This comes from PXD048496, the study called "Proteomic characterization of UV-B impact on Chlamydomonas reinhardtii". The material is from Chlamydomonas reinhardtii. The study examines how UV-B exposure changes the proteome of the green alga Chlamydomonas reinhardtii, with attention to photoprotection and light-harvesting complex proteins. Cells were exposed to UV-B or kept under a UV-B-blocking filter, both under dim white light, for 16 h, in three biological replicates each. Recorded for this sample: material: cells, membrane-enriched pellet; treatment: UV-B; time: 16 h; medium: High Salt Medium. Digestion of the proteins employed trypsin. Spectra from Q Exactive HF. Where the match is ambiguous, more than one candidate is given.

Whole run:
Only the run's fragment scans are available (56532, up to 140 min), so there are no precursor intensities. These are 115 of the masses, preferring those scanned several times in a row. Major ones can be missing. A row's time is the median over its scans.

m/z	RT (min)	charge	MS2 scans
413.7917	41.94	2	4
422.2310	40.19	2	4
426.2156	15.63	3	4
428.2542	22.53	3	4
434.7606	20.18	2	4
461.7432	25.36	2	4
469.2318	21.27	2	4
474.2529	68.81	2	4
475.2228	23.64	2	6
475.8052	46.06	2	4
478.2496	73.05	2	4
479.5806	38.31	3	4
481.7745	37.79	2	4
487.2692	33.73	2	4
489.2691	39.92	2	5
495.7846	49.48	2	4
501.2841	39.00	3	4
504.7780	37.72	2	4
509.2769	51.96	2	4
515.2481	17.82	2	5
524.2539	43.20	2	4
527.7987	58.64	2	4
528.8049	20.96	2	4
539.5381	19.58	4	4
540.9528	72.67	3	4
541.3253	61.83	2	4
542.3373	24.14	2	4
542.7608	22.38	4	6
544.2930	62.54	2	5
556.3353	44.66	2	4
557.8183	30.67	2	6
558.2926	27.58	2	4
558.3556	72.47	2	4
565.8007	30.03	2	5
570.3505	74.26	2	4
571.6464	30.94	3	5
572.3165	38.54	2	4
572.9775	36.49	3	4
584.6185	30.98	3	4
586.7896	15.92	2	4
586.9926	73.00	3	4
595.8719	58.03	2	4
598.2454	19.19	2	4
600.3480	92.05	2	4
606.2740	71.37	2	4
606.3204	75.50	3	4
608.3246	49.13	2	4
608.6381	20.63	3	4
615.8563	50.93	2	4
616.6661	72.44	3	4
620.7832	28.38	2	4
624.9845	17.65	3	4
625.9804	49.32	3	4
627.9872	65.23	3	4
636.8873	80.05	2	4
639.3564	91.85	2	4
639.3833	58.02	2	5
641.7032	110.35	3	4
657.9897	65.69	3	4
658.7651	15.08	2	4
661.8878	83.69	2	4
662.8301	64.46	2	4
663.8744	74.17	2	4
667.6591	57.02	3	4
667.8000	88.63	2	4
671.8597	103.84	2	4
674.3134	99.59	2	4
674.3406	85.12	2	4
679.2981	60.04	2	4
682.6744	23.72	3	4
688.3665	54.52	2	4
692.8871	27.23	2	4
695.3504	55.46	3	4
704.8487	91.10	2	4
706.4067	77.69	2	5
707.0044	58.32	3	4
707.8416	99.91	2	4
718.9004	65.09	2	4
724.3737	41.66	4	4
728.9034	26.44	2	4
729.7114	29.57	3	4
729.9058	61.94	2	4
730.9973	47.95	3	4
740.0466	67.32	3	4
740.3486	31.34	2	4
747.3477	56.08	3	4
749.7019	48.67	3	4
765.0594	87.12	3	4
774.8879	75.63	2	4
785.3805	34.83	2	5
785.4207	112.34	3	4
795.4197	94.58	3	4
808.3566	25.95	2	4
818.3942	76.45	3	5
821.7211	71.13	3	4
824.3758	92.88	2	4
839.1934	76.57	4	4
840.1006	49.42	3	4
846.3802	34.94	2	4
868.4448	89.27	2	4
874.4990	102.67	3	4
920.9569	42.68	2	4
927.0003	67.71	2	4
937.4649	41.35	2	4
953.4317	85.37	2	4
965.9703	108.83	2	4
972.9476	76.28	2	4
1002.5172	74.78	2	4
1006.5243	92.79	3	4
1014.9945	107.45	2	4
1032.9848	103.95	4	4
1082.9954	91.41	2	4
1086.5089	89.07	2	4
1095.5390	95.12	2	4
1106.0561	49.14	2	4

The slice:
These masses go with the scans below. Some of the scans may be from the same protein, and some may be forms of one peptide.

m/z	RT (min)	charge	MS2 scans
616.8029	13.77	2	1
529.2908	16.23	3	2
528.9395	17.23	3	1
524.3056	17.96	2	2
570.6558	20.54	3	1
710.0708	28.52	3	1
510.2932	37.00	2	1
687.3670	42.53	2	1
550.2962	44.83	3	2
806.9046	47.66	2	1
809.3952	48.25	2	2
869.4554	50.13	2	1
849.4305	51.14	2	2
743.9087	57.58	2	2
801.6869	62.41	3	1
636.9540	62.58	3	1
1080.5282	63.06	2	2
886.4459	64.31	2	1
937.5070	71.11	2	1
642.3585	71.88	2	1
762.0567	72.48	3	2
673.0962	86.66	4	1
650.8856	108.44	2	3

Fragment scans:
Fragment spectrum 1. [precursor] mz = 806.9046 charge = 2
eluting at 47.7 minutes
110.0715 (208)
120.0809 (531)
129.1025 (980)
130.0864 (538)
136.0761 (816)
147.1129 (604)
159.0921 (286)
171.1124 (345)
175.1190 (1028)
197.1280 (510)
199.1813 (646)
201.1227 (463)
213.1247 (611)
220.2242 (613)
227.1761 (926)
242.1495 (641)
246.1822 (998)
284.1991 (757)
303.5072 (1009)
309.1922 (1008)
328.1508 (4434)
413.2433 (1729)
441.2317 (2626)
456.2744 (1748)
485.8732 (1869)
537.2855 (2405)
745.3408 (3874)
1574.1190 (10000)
Top candidate: [+27.9949]-LADIVSVHQC[+57.0215]TDVK
How sure: 0.40
Fragment ions:
* 328.1508 = b3
* 441.2317 = b4
* 413.2433 = a4
* 246.1822 = y2
* 129.1025 = y1-H2O
* 213.1247 = b2
* 147.1129 = y1
* 130.0864 = y1-NH3
* 110.0715 = Imm-H

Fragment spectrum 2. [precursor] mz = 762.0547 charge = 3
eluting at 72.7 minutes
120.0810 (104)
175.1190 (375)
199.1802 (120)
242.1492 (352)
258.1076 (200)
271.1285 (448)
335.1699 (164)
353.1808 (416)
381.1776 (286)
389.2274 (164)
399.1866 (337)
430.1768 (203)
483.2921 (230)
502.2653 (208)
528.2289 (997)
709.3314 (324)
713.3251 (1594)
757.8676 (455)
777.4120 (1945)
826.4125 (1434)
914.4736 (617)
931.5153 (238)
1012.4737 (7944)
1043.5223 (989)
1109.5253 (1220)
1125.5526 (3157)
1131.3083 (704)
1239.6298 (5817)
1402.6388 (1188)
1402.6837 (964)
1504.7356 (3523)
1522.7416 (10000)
Top candidate: [+27.9949]-ELQELIQYPVEHPEKFEK
How sure: 0.35
Fragment ions:
* 1239.6298 = y10
* 1125.5526 = b9-NH3
* 777.4120 = y6
* 528.2289 = b4
* 1043.5223 = y8
* 1402.6837 = y11
* 914.4736 = y7
* 271.1285 = b2
* 399.1866 = b3
* 381.1776 = b3-H2O
* 502.2653 = IQYP internal
* 120.0810 = Imm-F

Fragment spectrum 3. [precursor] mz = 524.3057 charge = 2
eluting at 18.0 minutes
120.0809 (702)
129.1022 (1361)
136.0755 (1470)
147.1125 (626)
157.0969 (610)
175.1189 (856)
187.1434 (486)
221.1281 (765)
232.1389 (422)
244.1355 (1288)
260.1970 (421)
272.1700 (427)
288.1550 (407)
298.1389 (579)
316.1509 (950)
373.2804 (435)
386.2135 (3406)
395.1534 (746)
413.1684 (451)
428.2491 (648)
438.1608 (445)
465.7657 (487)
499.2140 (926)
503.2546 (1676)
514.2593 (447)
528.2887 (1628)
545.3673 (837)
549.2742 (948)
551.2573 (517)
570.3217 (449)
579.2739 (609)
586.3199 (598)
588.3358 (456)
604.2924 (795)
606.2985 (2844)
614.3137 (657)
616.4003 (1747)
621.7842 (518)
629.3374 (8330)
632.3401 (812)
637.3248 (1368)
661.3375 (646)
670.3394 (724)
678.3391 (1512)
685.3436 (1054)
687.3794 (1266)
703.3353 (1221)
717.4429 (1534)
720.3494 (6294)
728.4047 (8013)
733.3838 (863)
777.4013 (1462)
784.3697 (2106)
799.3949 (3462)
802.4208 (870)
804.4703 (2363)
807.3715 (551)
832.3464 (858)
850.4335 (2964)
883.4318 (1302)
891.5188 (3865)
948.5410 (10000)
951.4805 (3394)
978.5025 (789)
Top candidate: VGSSTAATLLK
How sure: 0.99
Fragment ions:
* 948.5410 = y10
* 891.5188 = y9
* 804.4703 = y8
* 616.4003 = y6
* 503.2546 = b6
* 717.4429 = y7
* 129.1022 = a2
* 545.3673 = y5
* 147.1125 = y1
* 157.0969 = b2
* 465.7657 = y10-H2O++
* 373.2804 = y3
* 260.1970 = y2

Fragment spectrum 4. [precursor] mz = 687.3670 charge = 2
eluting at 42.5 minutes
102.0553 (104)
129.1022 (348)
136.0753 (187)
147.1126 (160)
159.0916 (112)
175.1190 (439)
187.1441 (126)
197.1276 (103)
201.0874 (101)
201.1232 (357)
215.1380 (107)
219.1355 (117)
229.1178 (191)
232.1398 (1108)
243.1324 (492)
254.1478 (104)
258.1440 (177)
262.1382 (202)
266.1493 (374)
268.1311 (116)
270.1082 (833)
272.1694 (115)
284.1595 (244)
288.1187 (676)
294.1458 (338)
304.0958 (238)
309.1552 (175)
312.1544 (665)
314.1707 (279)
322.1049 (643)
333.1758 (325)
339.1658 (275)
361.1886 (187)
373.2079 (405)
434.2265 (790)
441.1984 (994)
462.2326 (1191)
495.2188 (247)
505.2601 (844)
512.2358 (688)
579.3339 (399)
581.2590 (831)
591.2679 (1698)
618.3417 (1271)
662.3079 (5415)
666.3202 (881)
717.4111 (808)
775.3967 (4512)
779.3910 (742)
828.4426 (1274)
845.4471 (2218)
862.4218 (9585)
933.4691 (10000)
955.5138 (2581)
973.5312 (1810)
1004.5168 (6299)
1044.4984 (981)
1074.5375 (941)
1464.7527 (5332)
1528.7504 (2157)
Top candidate: ATDIQQVLATADK
How sure: 0.99
Fragment ions:
* 955.5138 = y9-H2O
* 973.5312 = y9
* 828.4426 = y8-NH3
* 618.3417 = y6
* 505.2601 = y5
* 270.1082 = b3-H2O
* 717.4111 = y7
* 434.2265 = y4
* 512.2358 = b5-NH3
* 288.1187 = b3
* 129.1022 = y1-H2O
* 333.1758 = y3
* 262.1382 = y2
* 147.1126 = y1

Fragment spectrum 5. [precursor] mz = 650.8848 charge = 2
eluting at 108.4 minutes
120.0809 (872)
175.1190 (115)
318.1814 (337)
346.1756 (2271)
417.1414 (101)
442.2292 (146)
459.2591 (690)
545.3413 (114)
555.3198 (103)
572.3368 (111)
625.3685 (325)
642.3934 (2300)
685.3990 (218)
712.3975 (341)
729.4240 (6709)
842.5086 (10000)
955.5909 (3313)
Top candidate: [+27.9949]-GLFIISPTGVLR
How sure: 0.85
Fragment ions:
* 842.5086 = y8
* 729.4240 = y7
* 955.5909 = y9
* 642.3934 = y6
* 346.1756 = b3
* 120.0809 = Imm-F
* 459.2591 = b4
* 712.3975 = y7-NH3
* 318.1814 = a3
* 625.3685 = y6-NH3
* 175.1190 = y1
* 545.3413 = y5

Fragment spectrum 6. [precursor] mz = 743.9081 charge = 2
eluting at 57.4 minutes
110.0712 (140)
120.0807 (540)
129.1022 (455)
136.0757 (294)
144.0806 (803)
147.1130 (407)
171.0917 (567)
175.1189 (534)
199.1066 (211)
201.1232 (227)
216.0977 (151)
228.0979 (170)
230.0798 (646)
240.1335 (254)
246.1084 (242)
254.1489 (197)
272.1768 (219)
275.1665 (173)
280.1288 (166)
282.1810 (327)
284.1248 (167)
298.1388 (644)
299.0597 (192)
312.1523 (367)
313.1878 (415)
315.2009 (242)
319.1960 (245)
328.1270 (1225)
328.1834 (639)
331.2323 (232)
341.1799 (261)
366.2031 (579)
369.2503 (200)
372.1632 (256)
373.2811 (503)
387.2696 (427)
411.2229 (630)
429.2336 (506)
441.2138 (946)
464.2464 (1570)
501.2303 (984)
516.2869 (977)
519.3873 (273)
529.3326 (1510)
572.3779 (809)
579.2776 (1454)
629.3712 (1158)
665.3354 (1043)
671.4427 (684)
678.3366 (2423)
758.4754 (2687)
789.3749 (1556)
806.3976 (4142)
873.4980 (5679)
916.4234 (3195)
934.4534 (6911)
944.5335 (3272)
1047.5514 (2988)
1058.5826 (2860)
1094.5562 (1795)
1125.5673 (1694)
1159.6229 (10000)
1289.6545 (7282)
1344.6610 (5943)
Top candidate: VDITNADSVQALLK
How sure: 0.99
Fragment ions:
* 1159.6229 = y11
* 873.4980 = y8
* 944.5335 = y9
* 1058.5826 = y10
* 758.4754 = y7
* 572.3779 = y5
* 671.4427 = y6
* 328.1834 = b3
* 411.2229 = b4-H2O
* 429.2336 = b4
* 373.2811 = y3
* 129.1022 = y1-H2O
* 313.1878 = QAL internal
* 147.1130 = y1

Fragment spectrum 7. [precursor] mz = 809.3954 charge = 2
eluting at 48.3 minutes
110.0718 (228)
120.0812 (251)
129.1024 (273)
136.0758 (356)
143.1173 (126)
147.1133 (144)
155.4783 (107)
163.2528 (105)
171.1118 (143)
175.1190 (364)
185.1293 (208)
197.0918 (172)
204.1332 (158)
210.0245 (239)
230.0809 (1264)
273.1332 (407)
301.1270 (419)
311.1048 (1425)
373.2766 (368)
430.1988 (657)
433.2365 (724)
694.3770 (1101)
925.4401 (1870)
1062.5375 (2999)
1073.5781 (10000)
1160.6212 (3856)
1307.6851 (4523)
Top candidate: YM[+15.9949]FSPSTLELTQGK
How sure: 0.90
Fragment ions:
* 1073.5781 = y10
* 1307.6851 = y12
* 1160.6212 = y11
* 311.1048 = b2
* 433.2365 = y4
* 136.0758 = Imm-Y
* 129.1024 = y1-H2O
* 120.0812 = Imm-F
* 204.1332 = y2
* 147.1133 = y1

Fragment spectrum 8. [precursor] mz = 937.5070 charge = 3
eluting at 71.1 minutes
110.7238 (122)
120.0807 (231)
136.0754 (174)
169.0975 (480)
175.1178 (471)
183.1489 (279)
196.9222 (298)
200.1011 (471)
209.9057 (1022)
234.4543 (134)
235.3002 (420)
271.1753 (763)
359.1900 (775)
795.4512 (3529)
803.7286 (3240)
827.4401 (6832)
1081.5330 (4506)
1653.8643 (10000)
Top candidate: AAGVPAIVSGGIYPGTSNVM[+15.9949]AAHIISIAR with an M+1 precursor
How sure: 0.60
Fragment ions:
* 1653.8643 = y16
* 827.4401 = y16++
* 271.1753 = y5-H2O++
* 169.0975 = PA internal
* 200.1011 = b3
* 175.1178 = y1
* 136.0754 = Imm-Y

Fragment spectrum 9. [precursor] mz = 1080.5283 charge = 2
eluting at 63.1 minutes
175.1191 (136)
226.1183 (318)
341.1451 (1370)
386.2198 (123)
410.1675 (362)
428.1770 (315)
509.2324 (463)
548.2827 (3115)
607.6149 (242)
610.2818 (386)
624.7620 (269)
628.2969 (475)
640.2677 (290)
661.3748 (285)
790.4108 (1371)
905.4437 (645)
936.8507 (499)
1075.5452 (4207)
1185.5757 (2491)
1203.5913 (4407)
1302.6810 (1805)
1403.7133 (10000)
Top candidate: ETPQDSVTVQGIDEIPFER
How sure: 0.99
Fragment ions:
* 1403.7133 = y12
* 1203.5913 = y10
* 1075.5452 = y9
* 548.2827 = y4
* 1185.5757 = y10-H2O
* 1302.6810 = y11
* 790.4108 = y6
* 341.1451 = PQD internal
* 905.4437 = y7
* 628.2969 = PQDSVT internal
* 226.1183 = PQ internal
* 428.1770 = PQDS internal
* 640.2677 = b6-H2O
* 661.3748 = y5
* 175.1191 = y1

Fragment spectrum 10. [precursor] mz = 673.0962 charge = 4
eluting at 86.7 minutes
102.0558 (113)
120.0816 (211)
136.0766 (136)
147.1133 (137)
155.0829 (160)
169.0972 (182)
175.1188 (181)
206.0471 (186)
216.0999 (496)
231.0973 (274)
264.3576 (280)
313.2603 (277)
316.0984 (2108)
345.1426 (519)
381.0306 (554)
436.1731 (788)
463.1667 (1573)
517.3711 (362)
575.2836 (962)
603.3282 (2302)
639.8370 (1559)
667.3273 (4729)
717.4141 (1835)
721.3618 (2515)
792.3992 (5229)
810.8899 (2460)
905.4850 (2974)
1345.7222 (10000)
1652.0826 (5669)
Top candidate: AINTEVIGASIDSQFTHLAFSNTPR
How sure: 0.60
Fragment ions:
* 792.3992 = y7
* 905.4850 = y8
* 721.3618 = y6
* 810.8899 = y14++
* 345.1426 = NTE internal
* 216.0999 = GAS internal
* 120.0816 = Imm-F
* 175.1188 = y1
* 102.0558 = Imm-E

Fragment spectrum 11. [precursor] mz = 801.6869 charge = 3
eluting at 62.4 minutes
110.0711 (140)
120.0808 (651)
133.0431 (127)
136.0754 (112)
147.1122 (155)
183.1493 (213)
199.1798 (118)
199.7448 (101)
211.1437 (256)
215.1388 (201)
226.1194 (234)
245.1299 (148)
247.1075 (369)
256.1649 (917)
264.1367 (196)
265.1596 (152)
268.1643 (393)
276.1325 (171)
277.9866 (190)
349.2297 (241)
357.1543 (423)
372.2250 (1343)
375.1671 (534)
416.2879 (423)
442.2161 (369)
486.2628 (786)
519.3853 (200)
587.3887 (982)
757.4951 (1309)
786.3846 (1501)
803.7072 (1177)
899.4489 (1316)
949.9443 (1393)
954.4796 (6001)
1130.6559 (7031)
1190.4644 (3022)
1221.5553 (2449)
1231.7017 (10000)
Top candidate: [+27.9949]-AFQFTDEHGEVC[+57.0215]PANWNPGAK
How sure: 0.35
Fragment ions:
* 954.4796 = y9
* 1190.4644 = b10
* 786.3846 = y7
* 372.2250 = y4
* 486.2628 = y5
* 120.0808 = Imm-F
* 375.1671 = b3
* 357.1543 = b3-H2O
* 247.1075 = b2
* 226.1194 = PGA internal
* 147.1122 = y1
* 110.0711 = Imm-H
* 133.0431 = Imm-C(cam)

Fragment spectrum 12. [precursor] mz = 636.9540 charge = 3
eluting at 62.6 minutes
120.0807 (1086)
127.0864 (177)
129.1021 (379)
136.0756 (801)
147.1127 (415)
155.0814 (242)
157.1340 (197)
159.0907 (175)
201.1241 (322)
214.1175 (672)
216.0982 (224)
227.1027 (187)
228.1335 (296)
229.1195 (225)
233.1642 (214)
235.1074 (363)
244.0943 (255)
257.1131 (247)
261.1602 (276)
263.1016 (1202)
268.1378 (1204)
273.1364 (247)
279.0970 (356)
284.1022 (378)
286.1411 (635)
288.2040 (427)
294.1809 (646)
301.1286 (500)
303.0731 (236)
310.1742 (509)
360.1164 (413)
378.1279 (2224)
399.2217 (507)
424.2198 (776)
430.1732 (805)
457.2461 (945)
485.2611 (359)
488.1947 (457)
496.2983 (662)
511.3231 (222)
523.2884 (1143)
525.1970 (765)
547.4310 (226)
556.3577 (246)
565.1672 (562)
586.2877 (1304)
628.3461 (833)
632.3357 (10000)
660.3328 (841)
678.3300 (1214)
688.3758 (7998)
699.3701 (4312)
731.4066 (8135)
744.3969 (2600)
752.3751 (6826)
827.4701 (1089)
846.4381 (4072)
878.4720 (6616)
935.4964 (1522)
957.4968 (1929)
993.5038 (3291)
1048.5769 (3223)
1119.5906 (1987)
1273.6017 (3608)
Top candidate: YHEGMTESQFLEYFK
How sure: 0.99
Fragment ions:
* 699.3701 = y5
* 846.4381 = y6
* 1273.6017 = y10-H2O
* 586.2877 = y4
* 120.0807 = Imm-F
* 457.2461 = y3
* 430.1732 = b3
* 136.0756 = Imm-Y
* 294.1809 = y2
* 301.1286 = b2
* 147.1127 = y1
* 129.1021 = y1-H2O
* 273.1364 = a2

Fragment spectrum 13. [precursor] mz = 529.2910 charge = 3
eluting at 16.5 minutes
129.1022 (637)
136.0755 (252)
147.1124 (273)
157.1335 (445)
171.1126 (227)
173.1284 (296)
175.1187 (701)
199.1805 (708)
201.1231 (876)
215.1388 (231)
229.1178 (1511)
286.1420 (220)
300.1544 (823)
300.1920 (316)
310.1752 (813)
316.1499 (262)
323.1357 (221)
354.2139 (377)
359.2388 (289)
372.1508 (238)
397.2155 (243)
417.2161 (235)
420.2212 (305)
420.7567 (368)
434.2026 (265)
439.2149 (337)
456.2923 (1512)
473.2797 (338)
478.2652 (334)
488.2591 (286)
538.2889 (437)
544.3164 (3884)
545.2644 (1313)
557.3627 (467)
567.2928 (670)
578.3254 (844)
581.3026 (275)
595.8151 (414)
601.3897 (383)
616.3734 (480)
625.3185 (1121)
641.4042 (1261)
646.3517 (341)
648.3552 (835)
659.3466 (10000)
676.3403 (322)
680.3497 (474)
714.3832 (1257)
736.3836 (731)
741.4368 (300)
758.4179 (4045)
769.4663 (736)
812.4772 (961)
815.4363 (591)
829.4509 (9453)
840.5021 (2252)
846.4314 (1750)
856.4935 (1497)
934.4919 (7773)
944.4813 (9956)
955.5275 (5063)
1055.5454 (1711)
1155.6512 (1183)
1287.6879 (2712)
Top candidate: IIGM[+15.9949]SIDAQGKPALR
How sure: 0.90
Fragment ions:
* 955.5275 = y9
* 840.5021 = y8
* 456.2923 = y4
* 641.4042 = y6
* 1155.6512 = y11
* 578.3254 = y11++
* 648.3552 = y13-CH4SO++
* 769.4663 = y7
* 199.1805 = a2
* 175.1187 = y1
* 680.3497 = y13++
* 420.7567 = y8++
* 478.2652 = y9++
* 359.2388 = y3

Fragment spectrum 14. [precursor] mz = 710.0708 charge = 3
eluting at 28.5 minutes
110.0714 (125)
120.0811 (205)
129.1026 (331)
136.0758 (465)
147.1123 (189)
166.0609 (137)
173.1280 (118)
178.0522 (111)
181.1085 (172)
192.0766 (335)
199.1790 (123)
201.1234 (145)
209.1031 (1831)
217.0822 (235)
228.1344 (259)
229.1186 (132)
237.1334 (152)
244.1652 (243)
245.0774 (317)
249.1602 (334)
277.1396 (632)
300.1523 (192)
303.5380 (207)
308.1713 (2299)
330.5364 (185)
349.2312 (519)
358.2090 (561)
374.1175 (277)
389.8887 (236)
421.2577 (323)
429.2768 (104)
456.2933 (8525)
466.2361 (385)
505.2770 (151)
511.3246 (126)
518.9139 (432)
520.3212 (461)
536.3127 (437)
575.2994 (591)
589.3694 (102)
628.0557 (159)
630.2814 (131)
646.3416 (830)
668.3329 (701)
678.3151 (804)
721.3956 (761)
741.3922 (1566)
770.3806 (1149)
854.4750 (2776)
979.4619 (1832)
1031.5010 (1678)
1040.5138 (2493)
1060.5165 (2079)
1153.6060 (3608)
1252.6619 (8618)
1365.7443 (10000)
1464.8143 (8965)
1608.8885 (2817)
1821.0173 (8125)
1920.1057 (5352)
Top candidate: AHVIVIAATNRPNSIDPALR
How sure: 0.90
Fragment ions:
* 1252.6619 = y11
* 456.2933 = y4
* 1821.0173 = y17
* 1920.1057 = y18
* 1608.8885 = y15
* 854.4750 = y16++
* 308.1713 = b3
* 209.1031 = b2
* 520.3212 = b5
* 421.2577 = b4
* 181.1085 = a2
* 237.1334 = HV internal
* 201.1234 = SI internal
* 229.1186 = ID internal
* 110.0714 = Imm-H
* 173.1280 = SI-CO internal

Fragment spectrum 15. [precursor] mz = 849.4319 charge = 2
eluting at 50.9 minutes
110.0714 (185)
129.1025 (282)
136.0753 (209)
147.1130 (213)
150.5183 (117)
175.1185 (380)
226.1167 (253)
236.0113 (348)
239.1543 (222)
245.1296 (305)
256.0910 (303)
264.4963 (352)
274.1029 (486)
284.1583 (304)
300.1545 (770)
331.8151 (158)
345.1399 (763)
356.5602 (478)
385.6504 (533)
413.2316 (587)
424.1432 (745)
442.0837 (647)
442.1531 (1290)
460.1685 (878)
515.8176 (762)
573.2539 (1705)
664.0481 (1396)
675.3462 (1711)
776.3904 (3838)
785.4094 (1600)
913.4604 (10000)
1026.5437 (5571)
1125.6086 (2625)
Top candidate: [+27.9949]-STGADLVIHTAGPFQR
How sure: 0.85
Fragment ions:
* 913.4604 = y8
* 1026.5437 = y9
* 776.3904 = y7
* 1125.6086 = y10
* 675.3462 = y6
* 573.2539 = b6
* 785.4094 = b8
* 442.1531 = b5-H2O
* 460.1685 = b5
* 300.1545 = ADL internal
* 345.1399 = b4
* 274.1029 = b3
* 175.1185 = y1
* 245.1296 = PF internal
* 256.0910 = b3-H2O
* 226.1167 = AGP internal
* 110.0714 = Imm-H

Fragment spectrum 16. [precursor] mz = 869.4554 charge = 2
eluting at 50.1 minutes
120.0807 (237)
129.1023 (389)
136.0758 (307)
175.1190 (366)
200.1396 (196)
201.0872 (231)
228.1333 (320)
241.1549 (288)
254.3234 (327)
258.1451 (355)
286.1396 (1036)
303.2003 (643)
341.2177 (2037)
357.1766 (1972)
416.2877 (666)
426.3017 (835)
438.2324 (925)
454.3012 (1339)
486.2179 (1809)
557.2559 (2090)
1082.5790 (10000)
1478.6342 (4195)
Top candidate: [+27.9949]-SGLAEAVPVGGSQAELPK
How sure: 0.40
Fragment ions:
* 1082.5790 = y11
* 557.2559 = b6
* 357.1766 = b4
* 486.2179 = b5
* 286.1396 = b3
* 129.1023 = y1-H2O
* 258.1451 = a3
* 201.0872 = AE internal

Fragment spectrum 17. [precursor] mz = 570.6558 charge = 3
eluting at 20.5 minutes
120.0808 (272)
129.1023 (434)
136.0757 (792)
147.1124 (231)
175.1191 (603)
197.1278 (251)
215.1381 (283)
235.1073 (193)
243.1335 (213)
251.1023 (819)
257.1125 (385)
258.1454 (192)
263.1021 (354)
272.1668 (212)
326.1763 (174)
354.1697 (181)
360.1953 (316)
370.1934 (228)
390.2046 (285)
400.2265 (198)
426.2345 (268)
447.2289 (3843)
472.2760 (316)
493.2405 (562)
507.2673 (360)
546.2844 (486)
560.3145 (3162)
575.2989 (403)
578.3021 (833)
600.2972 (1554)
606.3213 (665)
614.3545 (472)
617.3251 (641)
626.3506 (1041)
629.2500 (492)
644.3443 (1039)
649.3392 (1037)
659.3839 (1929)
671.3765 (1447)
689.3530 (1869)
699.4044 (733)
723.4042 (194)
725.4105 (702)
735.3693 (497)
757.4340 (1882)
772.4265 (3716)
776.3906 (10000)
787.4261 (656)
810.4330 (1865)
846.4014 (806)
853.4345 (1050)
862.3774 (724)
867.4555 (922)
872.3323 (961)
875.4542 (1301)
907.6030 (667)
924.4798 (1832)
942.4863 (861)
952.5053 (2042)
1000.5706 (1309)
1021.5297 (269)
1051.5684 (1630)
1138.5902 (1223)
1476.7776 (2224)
Top candidate: ATGPVPDKSVVVIGGTGR
How sure: 0.90
Fragment ions:
* 447.2289 = y5
* 560.3145 = y6
* 952.5053 = b10
* 659.3839 = y7
* 1051.5684 = b11
* 853.4345 = b9
* 626.3506 = PDKSVV internal
* 175.1191 = y1
* 390.2046 = y4
* 426.2345 = b5

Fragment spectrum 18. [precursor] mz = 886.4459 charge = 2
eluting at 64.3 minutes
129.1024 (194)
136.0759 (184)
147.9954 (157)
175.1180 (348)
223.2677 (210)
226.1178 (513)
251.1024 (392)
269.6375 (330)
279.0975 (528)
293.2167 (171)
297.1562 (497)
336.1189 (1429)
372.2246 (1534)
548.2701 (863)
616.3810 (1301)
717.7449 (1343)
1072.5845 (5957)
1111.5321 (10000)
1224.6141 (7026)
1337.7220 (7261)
Top candidate: DYGVLIED[-18.0106]GPDAGVTLR
How sure: 0.20
Also possible: DYGVLIEDGPD[-18.0106]AGVTLR, probability 0.15
Localization is not certain.
Fragment ions for the leading candidate:
* 1111.5321 = y11
* 1337.7220 = y13
* 1224.6141 = y12
* 372.2246 = y3-NH3
* 336.1189 = b3
* 616.3810 = y6
* 548.2701 = b5
* 279.0975 = b2
* 251.1024 = a2
* 175.1180 = y1
* 136.0759 = Imm-Y

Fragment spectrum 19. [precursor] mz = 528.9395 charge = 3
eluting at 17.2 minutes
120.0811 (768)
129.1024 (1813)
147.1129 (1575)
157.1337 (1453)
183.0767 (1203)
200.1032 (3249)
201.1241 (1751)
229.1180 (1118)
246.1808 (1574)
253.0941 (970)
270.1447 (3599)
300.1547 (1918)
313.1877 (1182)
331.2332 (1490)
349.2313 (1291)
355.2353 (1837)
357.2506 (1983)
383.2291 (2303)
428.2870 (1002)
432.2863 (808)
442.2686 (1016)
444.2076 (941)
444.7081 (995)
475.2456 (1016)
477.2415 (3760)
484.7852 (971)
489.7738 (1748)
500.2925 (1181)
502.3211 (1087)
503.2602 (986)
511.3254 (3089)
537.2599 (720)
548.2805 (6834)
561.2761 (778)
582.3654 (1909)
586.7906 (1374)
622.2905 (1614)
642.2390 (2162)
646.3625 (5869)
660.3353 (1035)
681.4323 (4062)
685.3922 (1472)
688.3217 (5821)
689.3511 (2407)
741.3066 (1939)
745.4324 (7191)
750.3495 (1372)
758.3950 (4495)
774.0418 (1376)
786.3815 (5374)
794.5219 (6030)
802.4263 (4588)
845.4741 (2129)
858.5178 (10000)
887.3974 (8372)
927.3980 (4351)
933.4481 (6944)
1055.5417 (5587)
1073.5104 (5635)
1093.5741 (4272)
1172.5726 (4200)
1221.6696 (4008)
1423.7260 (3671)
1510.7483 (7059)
Top candidate: LADIVSVHQC[+57.0215]TDVK
How sure: 0.99
Fragment ions:
* 887.3974 = y7
* 1073.5104 = y9
* 1172.5726 = y10
* 300.1547 = b3
* 129.1024 = y1-H2O
* 622.2905 = y5
* 147.1129 = y1
* 246.1808 = y2
* 157.1337 = a2
* 586.7906 = y10++
* 750.3495 = y6
* 444.7081 = y7++ isotope
* 444.2076 = y7++
* 537.2599 = y9++

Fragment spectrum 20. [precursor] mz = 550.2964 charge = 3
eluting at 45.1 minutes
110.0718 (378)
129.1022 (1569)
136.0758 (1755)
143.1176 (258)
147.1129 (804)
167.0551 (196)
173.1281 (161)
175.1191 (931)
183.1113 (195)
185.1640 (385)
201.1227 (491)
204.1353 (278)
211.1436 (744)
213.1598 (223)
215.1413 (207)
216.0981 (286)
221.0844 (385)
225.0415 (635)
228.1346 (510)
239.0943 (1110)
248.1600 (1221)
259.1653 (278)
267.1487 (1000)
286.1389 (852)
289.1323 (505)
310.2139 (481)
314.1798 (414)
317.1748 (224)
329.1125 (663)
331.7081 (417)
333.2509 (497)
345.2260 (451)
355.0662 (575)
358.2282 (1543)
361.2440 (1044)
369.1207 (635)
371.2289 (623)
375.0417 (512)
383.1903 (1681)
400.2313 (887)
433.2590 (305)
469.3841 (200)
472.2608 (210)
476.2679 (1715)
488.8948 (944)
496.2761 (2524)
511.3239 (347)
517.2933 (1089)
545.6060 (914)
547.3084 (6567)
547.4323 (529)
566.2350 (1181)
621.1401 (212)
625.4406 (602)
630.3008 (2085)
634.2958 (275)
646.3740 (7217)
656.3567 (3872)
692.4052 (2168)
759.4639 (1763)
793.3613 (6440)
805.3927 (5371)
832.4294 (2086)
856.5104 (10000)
Top candidate: GGLGGC[+57.0215]KYPLVADLTK
How sure: 0.99
Fragment ions:
* 856.5104 = y8
* 646.3740 = y6
* 547.3084 = y5
* 793.3613 = b8
* 496.2761 = PLVAD internal
* 630.3008 = b7
* 759.4639 = y7
* 136.0758 = Imm-Y
* 476.2679 = y4
* 129.1022 = y1-H2O
* 248.1600 = y2
* 361.2440 = y3
* 267.1487 = b4-H2O
* 286.1389 = VAD internal
* 147.1129 = y1
* 211.1436 = PL internal
* 371.2289 = y7-H2O++
* 228.1346 = b3
* 289.1323 = C[+57.0215]K internal
* 310.2139 = PLV internal
* 185.1640 = LV-CO internal
* 213.1598 = LV internal

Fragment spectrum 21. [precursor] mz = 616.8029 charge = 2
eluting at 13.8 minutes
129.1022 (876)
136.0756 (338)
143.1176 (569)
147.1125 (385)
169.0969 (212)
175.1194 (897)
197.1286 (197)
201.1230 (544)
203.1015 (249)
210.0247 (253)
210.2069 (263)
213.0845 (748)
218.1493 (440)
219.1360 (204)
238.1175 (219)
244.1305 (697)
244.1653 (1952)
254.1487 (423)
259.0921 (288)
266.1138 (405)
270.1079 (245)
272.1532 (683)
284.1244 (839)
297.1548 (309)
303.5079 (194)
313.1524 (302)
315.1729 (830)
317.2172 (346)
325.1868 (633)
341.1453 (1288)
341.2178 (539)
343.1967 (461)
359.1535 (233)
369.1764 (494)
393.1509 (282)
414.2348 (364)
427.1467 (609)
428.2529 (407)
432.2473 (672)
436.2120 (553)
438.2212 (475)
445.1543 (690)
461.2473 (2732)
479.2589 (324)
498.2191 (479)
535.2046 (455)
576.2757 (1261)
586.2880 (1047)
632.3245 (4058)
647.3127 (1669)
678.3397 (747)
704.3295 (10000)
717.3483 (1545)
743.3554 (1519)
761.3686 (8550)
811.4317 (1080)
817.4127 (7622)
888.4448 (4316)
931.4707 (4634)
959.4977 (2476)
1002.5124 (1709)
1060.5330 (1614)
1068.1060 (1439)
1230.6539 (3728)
Top candidate: ETAGIEAEDVAK
How sure: 0.99
Fragment ions:
* 761.3686 = y7
* 931.4707 = y9
* 632.3245 = y6
* 1002.5124 = y10
* 743.3554 = y7-H2O
* 341.1453 = b4-H2O
* 129.1022 = y1-H2O
* 284.1244 = b3-H2O
* 213.0845 = b2-H2O
* 445.1543 = EAED internal
* 432.2473 = y4
* 201.1230 = y2-NH3
* 218.1493 = y2
* 147.1125 = y1
* 414.2348 = y4-H2O
* 317.2172 = y3
* 203.1015 = a2
* 359.1535 = b4
Probably co-isolated: AVTAALGADGAASR/2 at m/z 615.82, with y1 175.1194, b4 343.1967, y5 461.2473, y6 576.2757, y7 647.3127, y8 704.3295, y9 817.4127, y12 1060.5330

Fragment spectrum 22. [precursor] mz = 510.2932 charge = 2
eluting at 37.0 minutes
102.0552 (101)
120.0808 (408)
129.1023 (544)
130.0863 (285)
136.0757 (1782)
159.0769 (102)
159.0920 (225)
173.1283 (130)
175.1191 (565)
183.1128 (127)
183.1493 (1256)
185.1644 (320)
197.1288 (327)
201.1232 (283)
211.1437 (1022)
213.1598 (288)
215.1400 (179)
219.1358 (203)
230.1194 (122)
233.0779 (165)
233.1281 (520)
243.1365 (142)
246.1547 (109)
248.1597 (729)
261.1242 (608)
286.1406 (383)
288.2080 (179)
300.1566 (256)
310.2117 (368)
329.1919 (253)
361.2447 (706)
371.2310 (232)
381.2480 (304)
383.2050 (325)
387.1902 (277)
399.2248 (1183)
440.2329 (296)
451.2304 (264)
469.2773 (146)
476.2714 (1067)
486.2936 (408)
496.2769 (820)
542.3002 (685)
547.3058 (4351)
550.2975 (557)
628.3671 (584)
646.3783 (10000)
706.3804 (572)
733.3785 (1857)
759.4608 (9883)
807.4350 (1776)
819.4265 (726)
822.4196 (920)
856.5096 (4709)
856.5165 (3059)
Compared with scan 20, this peptide measures about 629.30 Da lighter. Shared peaks include that scan's y2, y3, y4, y5, y6, y7 and y8.
Top candidate: YPLVADLTK
How sure: 0.99
Fragment ions:
* 646.3783 = y6
* 759.4608 = y7
* 547.3058 = y5
* 856.5165 = y8
* 136.0757 = Imm-Y
* 183.1493 = PL-CO internal
* 399.2248 = LVAD internal
* 476.2714 = y4
* 211.1437 = PL internal
* 496.2769 = PLVAD internal
* 248.1597 = y2
* 361.2447 = y3
* 261.1242 = b2
* 628.3671 = y6-H2O
* 129.1023 = y1-H2O
* 233.1281 = a2
* 286.1406 = VAD internal
* 310.2117 = PLV internal
* 197.1288 = LT-H2O internal
* 185.1644 = LV-CO internal
* 381.2480 = PLVA internal
* 213.1598 = LV internal
* 130.0863 = y1-NH3
* 300.1566 = ADL internal
* 371.2310 = y7-H2O++
* 215.1400 = LT internal

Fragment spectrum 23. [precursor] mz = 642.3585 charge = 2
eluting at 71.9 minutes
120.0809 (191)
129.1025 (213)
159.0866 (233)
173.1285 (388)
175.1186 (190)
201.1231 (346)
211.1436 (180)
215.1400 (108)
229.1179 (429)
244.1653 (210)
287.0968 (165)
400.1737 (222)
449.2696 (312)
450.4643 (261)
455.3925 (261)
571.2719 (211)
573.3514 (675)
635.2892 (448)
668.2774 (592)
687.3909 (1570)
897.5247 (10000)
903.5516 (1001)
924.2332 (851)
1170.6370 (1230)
Top candidate: LDGTPLNLVWR
How sure: 0.99
Fragment ions:
* 897.5247 = y7
* 687.3909 = y5
* 1170.6370 = y10
* 573.3514 = y4
* 229.1179 = b2
* 201.1231 = a2
* 449.2696 = y7++
* 175.1186 = y1
* 211.1436 = PL internal

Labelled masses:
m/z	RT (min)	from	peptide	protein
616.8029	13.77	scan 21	ETAGIEAEDVAK	Glycine cleavage system P protein (A8IVM9)
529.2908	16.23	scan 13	IIGM[+15.9949]SIDAQGKPALR	Glycine cleavage system P protein (A8IVM9)
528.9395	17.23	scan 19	LADIVSVHQC[+57.0215]TDVK	Uncharacterized protein (A8HW56)
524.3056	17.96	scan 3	VGSSTAATLLK	Saccharopine dehydrogenase NADP binding domain-containing protein (A8JF72)
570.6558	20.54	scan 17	ATGPVPDKSVVVIGGTGR	Saccharopine dehydrogenase NADP binding domain-containing protein (A8JF72)
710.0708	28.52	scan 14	AHVIVIAATNRPNSIDPALR	Uncharacterized protein (A8HW56)
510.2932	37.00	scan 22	YPLVADLTK	Peroxiredoxin (A8I2V3)
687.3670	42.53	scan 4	ATDIQQVLATADK	Eukaryotic translation initiation factor 3 subunit G (A0A2K3DN75)
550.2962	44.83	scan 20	GGLGGC[+57.0215]KYPLVADLTK	Peroxiredoxin (A8I2V3)
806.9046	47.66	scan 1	[+27.9949]-LADIVSVHQC[+57.0215]TDVK (only a guess)	Uncharacterized protein (A8HW56), if the peptide is right
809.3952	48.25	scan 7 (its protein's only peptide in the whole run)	YM[+15.9949]FSPSTLELTQGK	Sulfocyanin-like C-terminal domain-containing protein (A0A2K3DS74) (rests on one peptide)
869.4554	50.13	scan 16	[+27.9949]-SGLAEAVPVGGSQAELPK (only a guess)	Uncharacterized protein (A0A2K3DD56), if the peptide is right
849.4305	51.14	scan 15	[+27.9949]-STGADLVIHTAGPFQR	Saccharopine dehydrogenase NADP binding domain-containing protein (A8JF72)
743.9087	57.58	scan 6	VDITNADSVQALLK	Saccharopine dehydrogenase NADP binding domain-containing protein (A8JF72)
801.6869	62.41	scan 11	[+27.9949]-AFQFTDEHGEVC[+57.0215]PANWNPGAK (only a guess)	Peroxiredoxin (A8I2V3), if the peptide is right
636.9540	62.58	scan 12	YHEGMTESQFLEYFK	Glycine cleavage system P protein (A8IVM9)
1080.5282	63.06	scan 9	ETPQDSVTVQGIDEIPFER	Eukaryotic translation initiation factor 3 subunit G (A0A2K3DN75)
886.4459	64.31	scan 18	DYGVLIED[-18.0106]GPDAGVTLR (only a guess)	Peroxiredoxin (A8I2V3), if the peptide is right
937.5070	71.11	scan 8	AAGVPAIVSGGIYPGTSNVM[+15.9949]AAHIISIAR with an M+1 precursor (uncertain)	Saccharopine dehydrogenase NADP binding domain-containing protein (A8JF72), if the peptide is right
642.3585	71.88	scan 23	LDGTPLNLVWR	Uncharacterized protein (A0A2K3DD56)
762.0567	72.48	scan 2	[+27.9949]-ELQELIQYPVEHPEKFEK (only a guess)	Uncharacterized protein (A8HW56), if the peptide is right
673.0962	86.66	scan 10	AINTEVIGASIDSQFTHLAFSNTPR (uncertain)	Peroxiredoxin (A8I2V3), if the peptide is right
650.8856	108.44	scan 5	[+27.9949]-GLFIISPTGVLR	Peroxiredoxin (A8I2V3)

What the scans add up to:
- Scans 3, 6, 15 and 17: 4 peptides of Saccharopine dehydrogenase NADP binding domain-containing protein (CHLRE_16g666050v5, A8JF72). These scans cover residues 36-64 and 99-128 of its 448 residues. Scan 8 may belong here too.
- Scans 4 and 9: 2 peptides of Eukaryotic translation initiation factor 3 subunit G (CHLRE_06g269450v5, A0A2K3DN75). These scans cover residues 81-99 and 112-124 of its 283 residues.
- Scans 5, 20 and 22: 3 peptides of Peroxiredoxin (CHLRE_02g114600v5, A8I2V3). These scans cover residues 91-106 and 128-139 of its 198 residues. Scans 10, 11 and 18 may belong here too.
- Scans 12, 13 and 21: 3 peptides of Glycine cleavage system P protein (CHLRE_12g534800v5, A8IVM9). These scans cover residues 127-141, 369-383 and 897-908 of its 1039 residues.
- Scans 14 and 19: 2 peptides of Uncharacterized protein (CHLRE_06g269950v5, A8HW56). These scans cover residues 104-117 and 346-365 of its 817 residues. Scans 1 and 2 may belong here too.